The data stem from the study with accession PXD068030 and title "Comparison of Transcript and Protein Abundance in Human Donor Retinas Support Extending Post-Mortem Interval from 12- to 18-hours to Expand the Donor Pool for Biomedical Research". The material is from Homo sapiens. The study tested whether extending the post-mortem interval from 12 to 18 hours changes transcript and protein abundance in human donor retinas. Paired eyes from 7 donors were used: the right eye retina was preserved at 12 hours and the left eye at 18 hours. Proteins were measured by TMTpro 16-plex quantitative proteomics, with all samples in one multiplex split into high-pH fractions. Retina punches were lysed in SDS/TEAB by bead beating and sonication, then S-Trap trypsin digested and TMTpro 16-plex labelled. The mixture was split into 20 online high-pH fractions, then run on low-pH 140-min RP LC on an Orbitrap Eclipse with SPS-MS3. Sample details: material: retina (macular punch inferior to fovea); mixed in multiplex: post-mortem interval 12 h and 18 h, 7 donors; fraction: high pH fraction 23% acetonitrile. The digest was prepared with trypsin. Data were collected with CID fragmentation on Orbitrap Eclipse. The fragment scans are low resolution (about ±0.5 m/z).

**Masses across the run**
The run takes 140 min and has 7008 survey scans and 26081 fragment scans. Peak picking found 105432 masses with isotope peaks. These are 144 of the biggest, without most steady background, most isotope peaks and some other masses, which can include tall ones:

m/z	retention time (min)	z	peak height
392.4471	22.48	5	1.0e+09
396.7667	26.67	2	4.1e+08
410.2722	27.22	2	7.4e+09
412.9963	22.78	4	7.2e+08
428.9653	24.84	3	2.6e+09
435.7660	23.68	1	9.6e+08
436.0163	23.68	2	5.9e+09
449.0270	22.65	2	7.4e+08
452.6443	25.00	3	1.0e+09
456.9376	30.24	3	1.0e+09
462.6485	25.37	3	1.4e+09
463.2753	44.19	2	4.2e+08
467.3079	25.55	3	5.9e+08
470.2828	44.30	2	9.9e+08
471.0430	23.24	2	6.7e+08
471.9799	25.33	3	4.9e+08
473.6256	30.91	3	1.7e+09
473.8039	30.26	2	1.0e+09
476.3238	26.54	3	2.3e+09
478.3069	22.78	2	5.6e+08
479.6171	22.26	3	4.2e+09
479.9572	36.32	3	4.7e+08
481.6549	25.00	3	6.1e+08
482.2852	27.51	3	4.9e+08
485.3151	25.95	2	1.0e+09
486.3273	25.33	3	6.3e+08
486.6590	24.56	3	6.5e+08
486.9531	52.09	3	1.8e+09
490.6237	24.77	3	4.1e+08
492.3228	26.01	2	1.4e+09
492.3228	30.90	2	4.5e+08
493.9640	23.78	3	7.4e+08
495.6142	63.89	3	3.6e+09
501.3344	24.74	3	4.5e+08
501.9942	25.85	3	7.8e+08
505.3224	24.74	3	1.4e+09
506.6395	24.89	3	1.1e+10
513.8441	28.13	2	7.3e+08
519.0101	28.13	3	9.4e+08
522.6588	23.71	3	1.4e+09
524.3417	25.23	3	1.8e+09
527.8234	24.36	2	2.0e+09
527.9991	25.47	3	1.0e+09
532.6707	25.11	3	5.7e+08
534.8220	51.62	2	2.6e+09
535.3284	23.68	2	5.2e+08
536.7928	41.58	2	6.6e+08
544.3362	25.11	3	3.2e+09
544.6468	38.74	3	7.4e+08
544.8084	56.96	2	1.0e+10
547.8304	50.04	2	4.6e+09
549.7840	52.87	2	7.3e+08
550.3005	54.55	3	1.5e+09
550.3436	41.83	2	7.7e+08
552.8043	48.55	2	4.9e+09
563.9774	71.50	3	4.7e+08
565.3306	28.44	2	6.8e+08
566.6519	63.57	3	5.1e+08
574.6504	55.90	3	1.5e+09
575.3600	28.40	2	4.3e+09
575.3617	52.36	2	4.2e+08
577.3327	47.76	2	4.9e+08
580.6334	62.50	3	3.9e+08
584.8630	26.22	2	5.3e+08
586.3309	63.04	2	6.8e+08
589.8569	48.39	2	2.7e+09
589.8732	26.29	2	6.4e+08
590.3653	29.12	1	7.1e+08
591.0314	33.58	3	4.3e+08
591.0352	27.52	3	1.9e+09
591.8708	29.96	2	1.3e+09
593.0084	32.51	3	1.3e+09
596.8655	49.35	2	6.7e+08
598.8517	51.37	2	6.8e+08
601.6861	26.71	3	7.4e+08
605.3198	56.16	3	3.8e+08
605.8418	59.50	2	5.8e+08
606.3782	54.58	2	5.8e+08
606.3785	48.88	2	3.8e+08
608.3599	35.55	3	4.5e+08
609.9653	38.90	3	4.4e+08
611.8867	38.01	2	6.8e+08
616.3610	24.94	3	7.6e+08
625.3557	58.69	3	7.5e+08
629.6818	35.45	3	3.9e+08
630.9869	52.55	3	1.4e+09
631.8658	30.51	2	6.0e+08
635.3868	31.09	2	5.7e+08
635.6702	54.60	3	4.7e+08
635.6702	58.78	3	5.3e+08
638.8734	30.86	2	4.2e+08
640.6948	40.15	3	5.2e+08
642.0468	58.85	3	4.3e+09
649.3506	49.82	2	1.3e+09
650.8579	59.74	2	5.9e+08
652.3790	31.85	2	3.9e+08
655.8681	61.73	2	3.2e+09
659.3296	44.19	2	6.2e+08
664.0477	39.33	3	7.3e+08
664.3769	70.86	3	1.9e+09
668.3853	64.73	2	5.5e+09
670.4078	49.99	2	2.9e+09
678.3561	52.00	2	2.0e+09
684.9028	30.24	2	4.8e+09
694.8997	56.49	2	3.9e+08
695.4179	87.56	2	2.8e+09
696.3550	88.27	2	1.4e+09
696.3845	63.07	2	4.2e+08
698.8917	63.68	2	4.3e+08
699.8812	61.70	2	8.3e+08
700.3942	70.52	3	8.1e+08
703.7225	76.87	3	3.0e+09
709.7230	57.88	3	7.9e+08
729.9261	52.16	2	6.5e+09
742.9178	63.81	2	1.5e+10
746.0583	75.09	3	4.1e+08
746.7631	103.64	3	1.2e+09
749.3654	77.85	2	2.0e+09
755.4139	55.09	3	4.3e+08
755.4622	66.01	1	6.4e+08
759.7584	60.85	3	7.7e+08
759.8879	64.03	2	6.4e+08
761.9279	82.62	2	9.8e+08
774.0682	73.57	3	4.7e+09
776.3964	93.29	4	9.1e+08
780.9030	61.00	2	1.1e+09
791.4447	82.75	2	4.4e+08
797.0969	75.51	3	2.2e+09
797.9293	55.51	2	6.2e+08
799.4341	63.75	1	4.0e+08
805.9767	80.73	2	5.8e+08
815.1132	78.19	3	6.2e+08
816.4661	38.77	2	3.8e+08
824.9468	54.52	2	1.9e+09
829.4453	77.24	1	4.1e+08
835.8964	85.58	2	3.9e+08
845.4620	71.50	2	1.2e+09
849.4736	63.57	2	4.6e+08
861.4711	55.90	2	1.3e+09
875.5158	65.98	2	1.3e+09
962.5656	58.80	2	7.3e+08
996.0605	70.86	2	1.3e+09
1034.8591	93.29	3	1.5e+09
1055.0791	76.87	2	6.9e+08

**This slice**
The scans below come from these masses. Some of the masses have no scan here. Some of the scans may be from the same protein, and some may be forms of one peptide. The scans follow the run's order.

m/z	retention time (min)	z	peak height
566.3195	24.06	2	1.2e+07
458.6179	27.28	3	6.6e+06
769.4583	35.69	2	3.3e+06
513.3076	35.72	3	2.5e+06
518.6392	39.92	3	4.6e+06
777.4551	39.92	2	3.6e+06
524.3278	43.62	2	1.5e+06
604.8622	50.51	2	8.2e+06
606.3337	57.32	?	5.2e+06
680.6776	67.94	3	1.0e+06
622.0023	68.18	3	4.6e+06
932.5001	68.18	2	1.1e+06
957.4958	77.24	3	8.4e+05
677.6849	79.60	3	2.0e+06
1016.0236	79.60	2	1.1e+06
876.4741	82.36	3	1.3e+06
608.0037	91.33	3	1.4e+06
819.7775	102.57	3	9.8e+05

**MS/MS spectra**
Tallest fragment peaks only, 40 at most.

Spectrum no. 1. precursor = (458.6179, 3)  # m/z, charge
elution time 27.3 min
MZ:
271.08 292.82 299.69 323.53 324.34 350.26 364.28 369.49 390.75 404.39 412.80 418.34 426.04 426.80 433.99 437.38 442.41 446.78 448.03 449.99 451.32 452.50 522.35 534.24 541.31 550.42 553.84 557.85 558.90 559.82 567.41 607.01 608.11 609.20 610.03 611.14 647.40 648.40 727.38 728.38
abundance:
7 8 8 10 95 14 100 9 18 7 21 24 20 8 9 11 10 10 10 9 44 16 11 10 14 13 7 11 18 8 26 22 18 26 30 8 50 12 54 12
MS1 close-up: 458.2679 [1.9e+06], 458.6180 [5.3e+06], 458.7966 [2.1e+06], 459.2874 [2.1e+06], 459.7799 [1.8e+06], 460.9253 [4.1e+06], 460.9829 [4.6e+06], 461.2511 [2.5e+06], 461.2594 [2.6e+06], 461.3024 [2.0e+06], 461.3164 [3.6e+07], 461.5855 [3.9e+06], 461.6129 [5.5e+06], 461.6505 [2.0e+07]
Candidate peptides:
1) [TMTpro]-VHGEPVK[TMTpro] - very strong
Source protein: SUN domain-containing protein 1 (SUN1, O94901)
Assignments:
| m/z | ion |
|---|---|
| 271.08 | b_2++ |
| 299.69 | b_3++ |
| 324.34 | y_6+++ or y_3++ |
| 364.28 | b_4++ |
| 412.80 | b_5++ |
| 451.32 | y_1+ |
| 452.50 | y_1+ M+1 |
| 541.31 | b_2+ |
| 550.42 | y_2+ |
| 647.40 | y_3+ |
| 648.40 | y_3+ M+1 |
| 727.38 | b_4+ |
| 728.38 | b_4+ M+1 |

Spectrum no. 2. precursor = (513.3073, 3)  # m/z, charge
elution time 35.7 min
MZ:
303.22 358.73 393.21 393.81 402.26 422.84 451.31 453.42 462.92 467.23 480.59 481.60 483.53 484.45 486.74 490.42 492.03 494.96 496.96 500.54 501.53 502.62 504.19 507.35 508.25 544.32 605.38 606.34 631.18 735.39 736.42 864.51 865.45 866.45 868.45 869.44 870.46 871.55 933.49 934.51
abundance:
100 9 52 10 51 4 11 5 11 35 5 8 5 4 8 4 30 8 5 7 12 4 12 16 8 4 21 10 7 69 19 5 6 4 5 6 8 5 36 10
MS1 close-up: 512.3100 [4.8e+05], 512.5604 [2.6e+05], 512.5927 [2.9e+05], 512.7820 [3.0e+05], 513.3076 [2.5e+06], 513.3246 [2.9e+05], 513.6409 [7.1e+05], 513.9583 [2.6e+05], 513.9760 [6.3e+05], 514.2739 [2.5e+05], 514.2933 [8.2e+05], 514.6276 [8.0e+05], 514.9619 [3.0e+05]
Candidate peptides:
1) [TMTpro]-TTVEPTPGK[TMTpro] - very strong
Source protein: Echinoderm microtubule-associated protein-like 4 (EML4, Q9HC35)
Assignments:
| m/z | ion |
|---|---|
| 303.22 | y_3++ |
| 393.21 | y_5-H2O++ |
| 402.26 | y_5++ |
| 451.31 | y_1+ |
| 467.23 | b_6++ or y_6++ |
| 544.32 | b_8++ |
| 605.38 | y_3+ |
| 735.39 | b_4+ |
| 736.42 | b_4+ M+1 |
| 933.49 | b_6+ |
| 934.51 | b_6+ M+1 |

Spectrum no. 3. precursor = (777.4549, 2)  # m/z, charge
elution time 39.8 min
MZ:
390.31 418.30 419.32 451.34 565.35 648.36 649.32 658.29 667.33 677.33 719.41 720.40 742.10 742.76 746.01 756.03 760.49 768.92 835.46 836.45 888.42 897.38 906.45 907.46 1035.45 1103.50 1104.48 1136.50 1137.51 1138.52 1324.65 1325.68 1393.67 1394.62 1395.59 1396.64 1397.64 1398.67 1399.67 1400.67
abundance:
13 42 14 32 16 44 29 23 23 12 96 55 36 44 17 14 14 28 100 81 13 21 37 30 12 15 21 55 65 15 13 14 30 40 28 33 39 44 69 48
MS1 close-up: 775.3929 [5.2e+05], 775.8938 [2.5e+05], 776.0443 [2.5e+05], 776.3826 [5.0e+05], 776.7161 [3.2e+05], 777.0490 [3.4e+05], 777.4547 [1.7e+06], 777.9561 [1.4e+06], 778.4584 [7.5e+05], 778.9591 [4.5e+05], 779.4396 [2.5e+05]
Candidate peptides:
1) [TMTpro]-ITEAPASEK[TMTpro] - very strong
Source protein: High mobility group nucleosome-binding domain-containing protein 5 (HMGN5, P82970)
Assignments:
| m/z | ion |
|---|---|
| 390.31 | a_1+ |
| 418.30 | b_1+ |
| 419.32 | b_1+ M+1 |
| 451.34 | y_1+ |
| 648.36 | b_3+ |
| 667.33 | y_3+ |
| 719.41 | b_4+ |
| 720.40 | b_4+ M+1 |
| 835.46 | y_5+ |
| 888.42 | y_6-H2O+ |
| 906.45 | y_6+ |
| 1035.45 | y_7+ |
| 1103.50 | b_8+ |
| 1136.50 | y_8+ |

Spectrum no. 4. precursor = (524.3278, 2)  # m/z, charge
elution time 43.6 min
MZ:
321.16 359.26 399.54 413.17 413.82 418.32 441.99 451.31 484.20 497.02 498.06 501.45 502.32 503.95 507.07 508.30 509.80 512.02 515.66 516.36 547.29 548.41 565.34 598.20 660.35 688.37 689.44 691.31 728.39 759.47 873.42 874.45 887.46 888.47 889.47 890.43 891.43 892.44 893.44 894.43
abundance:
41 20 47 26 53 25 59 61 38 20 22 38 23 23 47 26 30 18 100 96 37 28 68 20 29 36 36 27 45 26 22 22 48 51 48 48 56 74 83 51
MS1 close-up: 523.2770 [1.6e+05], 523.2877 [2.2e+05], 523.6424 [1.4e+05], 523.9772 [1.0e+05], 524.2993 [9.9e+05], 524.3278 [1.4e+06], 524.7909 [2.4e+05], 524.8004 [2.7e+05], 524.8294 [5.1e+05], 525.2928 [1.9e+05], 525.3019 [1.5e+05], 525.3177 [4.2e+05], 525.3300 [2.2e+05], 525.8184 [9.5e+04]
Candidate peptides:
1) [TMTpro]-IELGGVR - strong
Source protein: Dynein axonemal heavy chain 17 (DNAH17, Q9UFH2)
Assignments:
| m/z | ion |
|---|---|
| 418.32 | b_1+ |
| 501.45 | y_5+ |
| 515.66 | precursor-H2O++ |
| 547.29 | b_2+ |
| 660.35 | b_3+ |
| 873.42 | b_6+ |

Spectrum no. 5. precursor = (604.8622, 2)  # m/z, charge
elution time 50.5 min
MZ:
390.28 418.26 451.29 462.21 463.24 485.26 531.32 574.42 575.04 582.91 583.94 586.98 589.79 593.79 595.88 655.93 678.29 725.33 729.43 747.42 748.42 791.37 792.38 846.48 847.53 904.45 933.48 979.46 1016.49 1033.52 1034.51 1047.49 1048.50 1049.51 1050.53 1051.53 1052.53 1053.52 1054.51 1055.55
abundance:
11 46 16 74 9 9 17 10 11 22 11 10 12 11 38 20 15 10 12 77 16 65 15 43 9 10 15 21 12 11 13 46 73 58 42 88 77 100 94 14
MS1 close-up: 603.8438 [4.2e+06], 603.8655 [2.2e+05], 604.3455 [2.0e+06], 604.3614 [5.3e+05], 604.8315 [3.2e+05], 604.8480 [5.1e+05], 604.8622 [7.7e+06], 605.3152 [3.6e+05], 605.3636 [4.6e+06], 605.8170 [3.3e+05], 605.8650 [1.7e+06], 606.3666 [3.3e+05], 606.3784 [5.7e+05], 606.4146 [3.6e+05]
Candidate peptides:
1) [TMTpro]-ILSEVSTR - strong
Source protein: Cytoplasmic dynein 1 light intermediate chain 1 (DYNC1LI1, Q9Y6G9) (or a close relative)
Assignments:
| m/z | ion |
|---|---|
| 390.28 | a_1+ |
| 418.26 | b_1+ |
| 462.21 | y_4+ |
| 463.24 | y_4+ M+1 |
| 531.32 | b_2+ |
| 595.88 | precursor-H2O++ |
| 678.29 | y_6+ |
| 729.43 | b_4-H2O+ |
| 747.42 | b_4+ |
| 748.42 | b_4+ M+1 |
| 791.37 | y_7+ |
| 792.38 | y_7+ M+1 |
| 846.48 | b_5+ |
| 847.53 | b_5+ M+1 |
| 933.48 | b_6+ |
| 1016.49 | b_7-H2O+ |
| 1034.51 | b_7+ |

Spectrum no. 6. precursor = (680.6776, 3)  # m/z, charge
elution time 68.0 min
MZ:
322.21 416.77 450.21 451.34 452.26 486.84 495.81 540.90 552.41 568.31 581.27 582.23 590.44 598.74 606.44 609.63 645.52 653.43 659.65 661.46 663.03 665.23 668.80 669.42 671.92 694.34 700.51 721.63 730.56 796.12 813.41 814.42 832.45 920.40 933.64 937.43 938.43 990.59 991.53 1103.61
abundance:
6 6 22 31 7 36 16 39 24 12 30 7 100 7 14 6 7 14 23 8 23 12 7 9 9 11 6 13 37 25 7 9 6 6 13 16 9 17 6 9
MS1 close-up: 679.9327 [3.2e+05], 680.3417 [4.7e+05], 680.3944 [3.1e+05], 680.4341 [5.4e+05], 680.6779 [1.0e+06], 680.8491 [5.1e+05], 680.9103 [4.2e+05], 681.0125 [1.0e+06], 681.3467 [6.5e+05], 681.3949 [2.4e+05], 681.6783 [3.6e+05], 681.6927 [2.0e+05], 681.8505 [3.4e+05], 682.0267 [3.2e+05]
Candidate peptides:
1) [TMTpro]-NIGDQSAINELMQM[Oxidation]R - very strong
Source protein: Signal recognition particle subunit SRP68 (SRP68, Q9UHB9)
Assignments:
| m/z | ion |
|---|---|
| 322.21 | y_2+ |
| 416.77 | b_5++ |
| 450.21 | y_3+ |
| 486.84 | b_7-H2O++ |
| 495.81 | b_7++ |
| 552.41 | b_8++ or y_9-H2O++ |
| 581.27 | y_4+ |
| 582.23 | y_4+ M+1 |
| 609.63 | b_9++ |
| 668.80 | y_11++ |
| 694.34 | y_5+ |
| 721.63 | b_11-H2O++ |
| 730.56 | b_11++ |
| 796.12 | b_12++ |
| 814.42 | b_5-H2O+ |
| 832.45 | b_5+ |
| 920.40 | y_7-NH3+ |
| 933.64 | b_14++ |
| 937.43 | y_7+ |
| 938.43 | y_7+ M+1 |
| 990.59 | b_7+ |
| 991.53 | b_7+ M+1 |
| 1103.61 | b_8+ |

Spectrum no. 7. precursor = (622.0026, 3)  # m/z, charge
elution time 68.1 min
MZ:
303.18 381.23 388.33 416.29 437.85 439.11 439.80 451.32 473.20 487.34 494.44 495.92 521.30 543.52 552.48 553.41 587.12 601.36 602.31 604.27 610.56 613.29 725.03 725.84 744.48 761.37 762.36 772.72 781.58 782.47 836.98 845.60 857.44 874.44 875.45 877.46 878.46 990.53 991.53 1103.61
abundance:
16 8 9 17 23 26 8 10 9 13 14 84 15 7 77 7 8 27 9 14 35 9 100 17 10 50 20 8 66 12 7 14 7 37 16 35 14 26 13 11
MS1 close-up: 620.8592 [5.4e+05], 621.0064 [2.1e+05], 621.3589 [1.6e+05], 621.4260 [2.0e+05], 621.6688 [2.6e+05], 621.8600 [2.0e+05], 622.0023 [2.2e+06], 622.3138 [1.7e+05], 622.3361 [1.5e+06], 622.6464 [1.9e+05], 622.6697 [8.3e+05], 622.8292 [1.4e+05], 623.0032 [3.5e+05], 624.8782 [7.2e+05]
Candidate peptides:
1) [TMTpro]-LSENEIIC[Carbamidomethyl]NALQR - very strong
Source protein: Calcium-binding and coiled-coil domain-containing protein 2 (CALCOCO2, Q13137)
Assignments:
| m/z | ion |
|---|---|
| 303.18 | y_2+ |
| 381.23 | y_6++ |
| 416.29 | y_3+ |
| 437.85 | y_7++ |
| 487.34 | y_4+ |
| 494.44 | y_8++ |
| 495.92 | b_6++ |
| 543.52 | b_7-H2O++ |
| 552.48 | b_7++ |
| 601.36 | y_5+ |
| 602.31 | y_5+ M+1 |
| 725.03 | b_10++ |
| 761.37 | y_6+ |
| 762.36 | y_6+ M+1 |
| 781.58 | b_11++ |
| 845.60 | b_12++ |
| 857.44 | y_7-NH3+ |
| 874.44 | y_7+ |
| 875.45 | y_7+ M+1 |
| 877.46 | b_5+ |
| 878.46 | b_5+ M+1 |
| 990.53 | b_6+ |
| 991.53 | b_6+ M+1 |
| 1103.61 | b_7+ |

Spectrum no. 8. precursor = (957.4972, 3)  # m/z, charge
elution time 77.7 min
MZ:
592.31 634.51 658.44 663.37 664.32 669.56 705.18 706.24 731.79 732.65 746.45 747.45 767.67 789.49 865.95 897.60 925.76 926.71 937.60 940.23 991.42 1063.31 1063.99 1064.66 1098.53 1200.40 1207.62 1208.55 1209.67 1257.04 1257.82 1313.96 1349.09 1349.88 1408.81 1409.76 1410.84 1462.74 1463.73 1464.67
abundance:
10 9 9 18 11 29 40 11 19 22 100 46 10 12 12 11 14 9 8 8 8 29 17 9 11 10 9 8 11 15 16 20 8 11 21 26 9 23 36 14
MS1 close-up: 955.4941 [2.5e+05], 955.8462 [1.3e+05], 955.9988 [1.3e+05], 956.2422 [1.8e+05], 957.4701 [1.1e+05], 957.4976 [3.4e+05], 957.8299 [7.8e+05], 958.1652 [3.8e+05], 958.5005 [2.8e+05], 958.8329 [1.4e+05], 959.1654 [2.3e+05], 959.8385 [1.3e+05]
Candidate peptides:
1) [TMTpro]-SGTPVPPPSAAAAPASGEMTMDALLAR - strong
Source protein: Ankyrin repeat and LEM domain-containing protein 2 (ANKLE2, Q86XL3)
Assignments:
| m/z | ion |
|---|---|
| 658.44 | y_6+ |
| 669.56 | b_12++ |
| 705.18 | b_13++ |
| 731.79 | y_14++ |
| 746.45 | b_5+ |
| 747.45 | b_5+ M+1 |
| 767.67 | y_15++ |
| 789.49 | y_7+ |
| 925.76 | b_18++ |
| 991.42 | b_19++ |
| 1063.31 | y_22++ |
| 1200.40 | b_23++ |
| 1207.62 | y_11+ |
| 1208.55 | y_11+ M+1 |
| 1257.04 | b_24++ |
| 1349.09 | b_26++ |
| 1408.81 | b_13+ |
| 1462.74 | y_14+ |

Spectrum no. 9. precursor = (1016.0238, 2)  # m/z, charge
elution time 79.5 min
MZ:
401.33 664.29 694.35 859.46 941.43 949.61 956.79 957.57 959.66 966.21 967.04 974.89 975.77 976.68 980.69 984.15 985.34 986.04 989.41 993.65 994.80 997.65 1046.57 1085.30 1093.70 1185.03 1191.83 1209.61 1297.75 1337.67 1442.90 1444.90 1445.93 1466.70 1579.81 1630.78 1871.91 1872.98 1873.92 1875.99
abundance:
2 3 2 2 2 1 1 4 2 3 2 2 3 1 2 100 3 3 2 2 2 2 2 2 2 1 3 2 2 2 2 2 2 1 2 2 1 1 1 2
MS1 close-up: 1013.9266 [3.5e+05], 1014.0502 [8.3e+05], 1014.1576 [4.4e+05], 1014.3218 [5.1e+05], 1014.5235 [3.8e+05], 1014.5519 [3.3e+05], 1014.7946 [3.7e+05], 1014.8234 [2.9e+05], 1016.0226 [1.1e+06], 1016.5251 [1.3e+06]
Candidate peptides:
1) [TMTpro]-M[Oxidation]LEQYSSNLEDLIR - strong
Source protein: Retinal guanylyl cyclase 1 (GUCY2D, Q02846) (or a close relative)
Assignments:
| m/z | ion |
|---|---|
| 401.33 | y_3+ |
| 694.35 | b_3+ |
| 957.57 | a_5+ |
| 1046.57 | y_9+ |
| 1630.78 | b_11+ |

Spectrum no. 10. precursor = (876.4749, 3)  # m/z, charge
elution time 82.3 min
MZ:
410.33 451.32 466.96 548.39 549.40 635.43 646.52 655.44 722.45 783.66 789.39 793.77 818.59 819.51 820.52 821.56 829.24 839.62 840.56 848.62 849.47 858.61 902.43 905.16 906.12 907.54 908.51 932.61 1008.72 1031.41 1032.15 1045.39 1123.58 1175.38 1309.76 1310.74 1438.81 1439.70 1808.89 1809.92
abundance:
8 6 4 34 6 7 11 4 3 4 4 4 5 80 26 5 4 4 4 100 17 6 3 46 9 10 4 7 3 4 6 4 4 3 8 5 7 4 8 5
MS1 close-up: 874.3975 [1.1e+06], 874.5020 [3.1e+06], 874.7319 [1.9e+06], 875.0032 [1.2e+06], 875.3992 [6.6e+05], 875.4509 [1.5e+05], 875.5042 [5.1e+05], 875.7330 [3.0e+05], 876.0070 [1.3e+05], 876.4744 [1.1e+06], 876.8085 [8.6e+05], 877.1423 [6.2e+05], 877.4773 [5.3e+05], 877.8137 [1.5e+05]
Candidate peptides:
1) [TMTpro]-ELNFVTDSVEQELPSSPK[TMTpro] - very strong
Source protein: Centrosomal protein of 76 kDa (CEP76, Q8TAP6)
Assignments:
| m/z | ion |
|---|---|
| 410.33 | y_5++ |
| 451.32 | y_1+ |
| 466.96 | y_6++ |
| 548.39 | y_2+ |
| 549.40 | y_2+ M+1 |
| 635.43 | y_3+ |
| 646.52 | b_9-H2O++ |
| 655.44 | b_9++ |
| 722.45 | y_4+ |
| 819.51 | y_5+ |
| 820.52 | y_5+ M+1 |
| 839.62 | b_12-H2O++ |
| 848.62 | b_12++ |
| 905.16 | b_13++ |
| 907.54 | b_5+ |
| 908.51 | b_5+ M+1 |
| 932.61 | y_6+ |
| 1008.72 | b_6+ |
| 1123.58 | b_7+ |
| 1309.76 | b_9+ |
| 1310.74 | b_9+ M+1 |
| 1438.81 | b_10+ |
| 1439.70 | b_10+ M+1 |
| 1808.89 | b_13+ |
| 1809.92 | b_13+ M+1 |

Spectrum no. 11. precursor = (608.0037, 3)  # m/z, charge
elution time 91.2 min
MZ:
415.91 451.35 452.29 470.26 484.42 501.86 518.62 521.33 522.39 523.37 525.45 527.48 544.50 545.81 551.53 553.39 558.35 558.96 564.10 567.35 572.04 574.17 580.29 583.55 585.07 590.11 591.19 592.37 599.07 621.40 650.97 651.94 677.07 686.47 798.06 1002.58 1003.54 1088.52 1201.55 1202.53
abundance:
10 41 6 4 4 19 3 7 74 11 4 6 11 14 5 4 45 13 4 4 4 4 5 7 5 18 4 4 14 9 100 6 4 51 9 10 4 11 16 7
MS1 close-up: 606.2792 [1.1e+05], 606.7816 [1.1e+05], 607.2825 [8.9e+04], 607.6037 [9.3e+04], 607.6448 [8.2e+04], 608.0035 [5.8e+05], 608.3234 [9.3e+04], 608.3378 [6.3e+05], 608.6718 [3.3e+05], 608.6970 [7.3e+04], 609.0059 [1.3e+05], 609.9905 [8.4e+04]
Candidate peptides:
1) NILEESLC[Carbamidomethyl]ELVAK[TMTpro] - very strong
Source protein: DNA-dependent protein kinase catalytic subunit (PRKDC, P78527)
Assignments:
| m/z | ion |
|---|---|
| 451.35 | y_1+ |
| 470.26 | b_4+ |
| 522.39 | y_2+ |
| 523.37 | y_2+ M+1 |
| 621.40 | y_3+ |
| 650.97 | b_11++ |
| 677.07 | y_9++ |
| 686.47 | b_12++ |
| 798.06 | y_11++ |
| 1088.52 | b_9+ |
| 1201.55 | b_10+ |
| 1202.53 | b_10+ M+1 |

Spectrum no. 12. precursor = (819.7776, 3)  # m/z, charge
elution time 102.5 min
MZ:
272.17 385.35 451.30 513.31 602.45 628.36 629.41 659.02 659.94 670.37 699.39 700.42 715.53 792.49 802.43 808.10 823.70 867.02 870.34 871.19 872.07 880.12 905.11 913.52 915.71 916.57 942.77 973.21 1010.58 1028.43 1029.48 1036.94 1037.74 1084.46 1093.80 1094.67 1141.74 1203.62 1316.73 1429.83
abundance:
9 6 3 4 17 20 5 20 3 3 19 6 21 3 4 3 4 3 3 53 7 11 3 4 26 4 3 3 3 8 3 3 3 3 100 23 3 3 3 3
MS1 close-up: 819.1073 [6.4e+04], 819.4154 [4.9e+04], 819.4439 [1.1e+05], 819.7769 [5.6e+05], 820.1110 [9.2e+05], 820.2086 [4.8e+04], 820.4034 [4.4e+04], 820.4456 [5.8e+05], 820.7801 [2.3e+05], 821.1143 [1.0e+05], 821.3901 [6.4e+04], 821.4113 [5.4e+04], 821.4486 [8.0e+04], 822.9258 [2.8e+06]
Candidate peptides:
1) [TMTpro]-LVGDQEQELLDTLADQLPR - very strong
Source protein: Fibrinogen C domain-containing protein 1 (FIBCD1, Q8N539)
Assignments:
| m/z | ion |
|---|---|
| 272.17 | y_2+ |
| 385.35 | y_3+ |
| 513.31 | y_4+ |
| 602.45 | b_8++ |
| 628.36 | y_5+ |
| 629.41 | y_5+ M+1 |
| 659.02 | b_9++ |
| 699.39 | y_6+ |
| 700.42 | y_6+ M+1 |
| 715.53 | b_10++ |
| 823.70 | b_12++ |
| 871.19 | b_13-H2O++ |
| 880.12 | b_13++ |
| 913.52 | y_8+ |
| 915.71 | b_14++ |
| 942.77 | y_16++ |
| 973.21 | b_15++ |
| 1010.58 | y_9-H2O+ |
| 1028.43 | y_9+ or b_16-H2O++ |
| 1093.80 | b_17++ |
| 1141.74 | y_10+ |
| 1203.62 | b_8+ |
| 1316.73 | b_9+ |
| 1429.83 | b_10+ |

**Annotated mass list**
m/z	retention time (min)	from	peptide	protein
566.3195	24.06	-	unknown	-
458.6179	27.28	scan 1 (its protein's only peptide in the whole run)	[TMTpro]-VHGEPVK[TMTpro]	SUN1 (rests on one peptide)
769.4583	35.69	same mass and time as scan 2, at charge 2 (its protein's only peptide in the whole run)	[TMTpro]-TTVEPTPGK[TMTpro]	EML4 (rests on one peptide)
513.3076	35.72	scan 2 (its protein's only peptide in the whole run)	[TMTpro]-TTVEPTPGK[TMTpro]	EML4 (rests on one peptide)
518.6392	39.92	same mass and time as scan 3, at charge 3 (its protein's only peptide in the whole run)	[TMTpro]-ITEAPASEK[TMTpro]	HMGN5 (rests on one peptide)
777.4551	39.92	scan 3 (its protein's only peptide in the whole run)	[TMTpro]-ITEAPASEK[TMTpro]	HMGN5 (rests on one peptide)
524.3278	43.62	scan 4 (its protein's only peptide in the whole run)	[TMTpro]-IELGGVR	DNAH17 (rests on one peptide)
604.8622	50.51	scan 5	[TMTpro]-ILSEVSTR	DYNC1LI1 (or a close relative)
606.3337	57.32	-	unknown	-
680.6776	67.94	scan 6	[TMTpro]-NIGDQSAINELMQM[Oxidation]R	SRP68
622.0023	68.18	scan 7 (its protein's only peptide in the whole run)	[TMTpro]-LSENEIIC[Carbamidomethyl]NALQR	CALCOCO2 (rests on one peptide)
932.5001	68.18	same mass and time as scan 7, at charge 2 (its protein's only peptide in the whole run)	[TMTpro]-LSENEIIC[Carbamidomethyl]NALQR	CALCOCO2 (rests on one peptide)
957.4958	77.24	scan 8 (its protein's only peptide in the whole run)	[TMTpro]-SGTPVPPPSAAAAPASGEMTMDALLAR	ANKLE2 (rests on one peptide)
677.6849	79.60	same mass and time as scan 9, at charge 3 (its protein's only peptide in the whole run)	[TMTpro]-M[Oxidation]LEQYSSNLEDLIR	GUCY2D (or a close relative) (rests on one peptide)
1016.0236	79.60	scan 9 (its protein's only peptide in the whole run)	[TMTpro]-M[Oxidation]LEQYSSNLEDLIR	GUCY2D (or a close relative) (rests on one peptide)
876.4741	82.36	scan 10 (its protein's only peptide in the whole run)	[TMTpro]-ELNFVTDSVEQELPSSPK[TMTpro]	CEP76 (rests on one peptide)
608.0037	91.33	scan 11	NILEESLC[Carbamidomethyl]ELVAK[TMTpro]	PRKDC
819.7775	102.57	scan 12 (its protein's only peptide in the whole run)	[TMTpro]-LVGDQEQELLDTLADQLPR	FIBCD1 (rests on one peptide)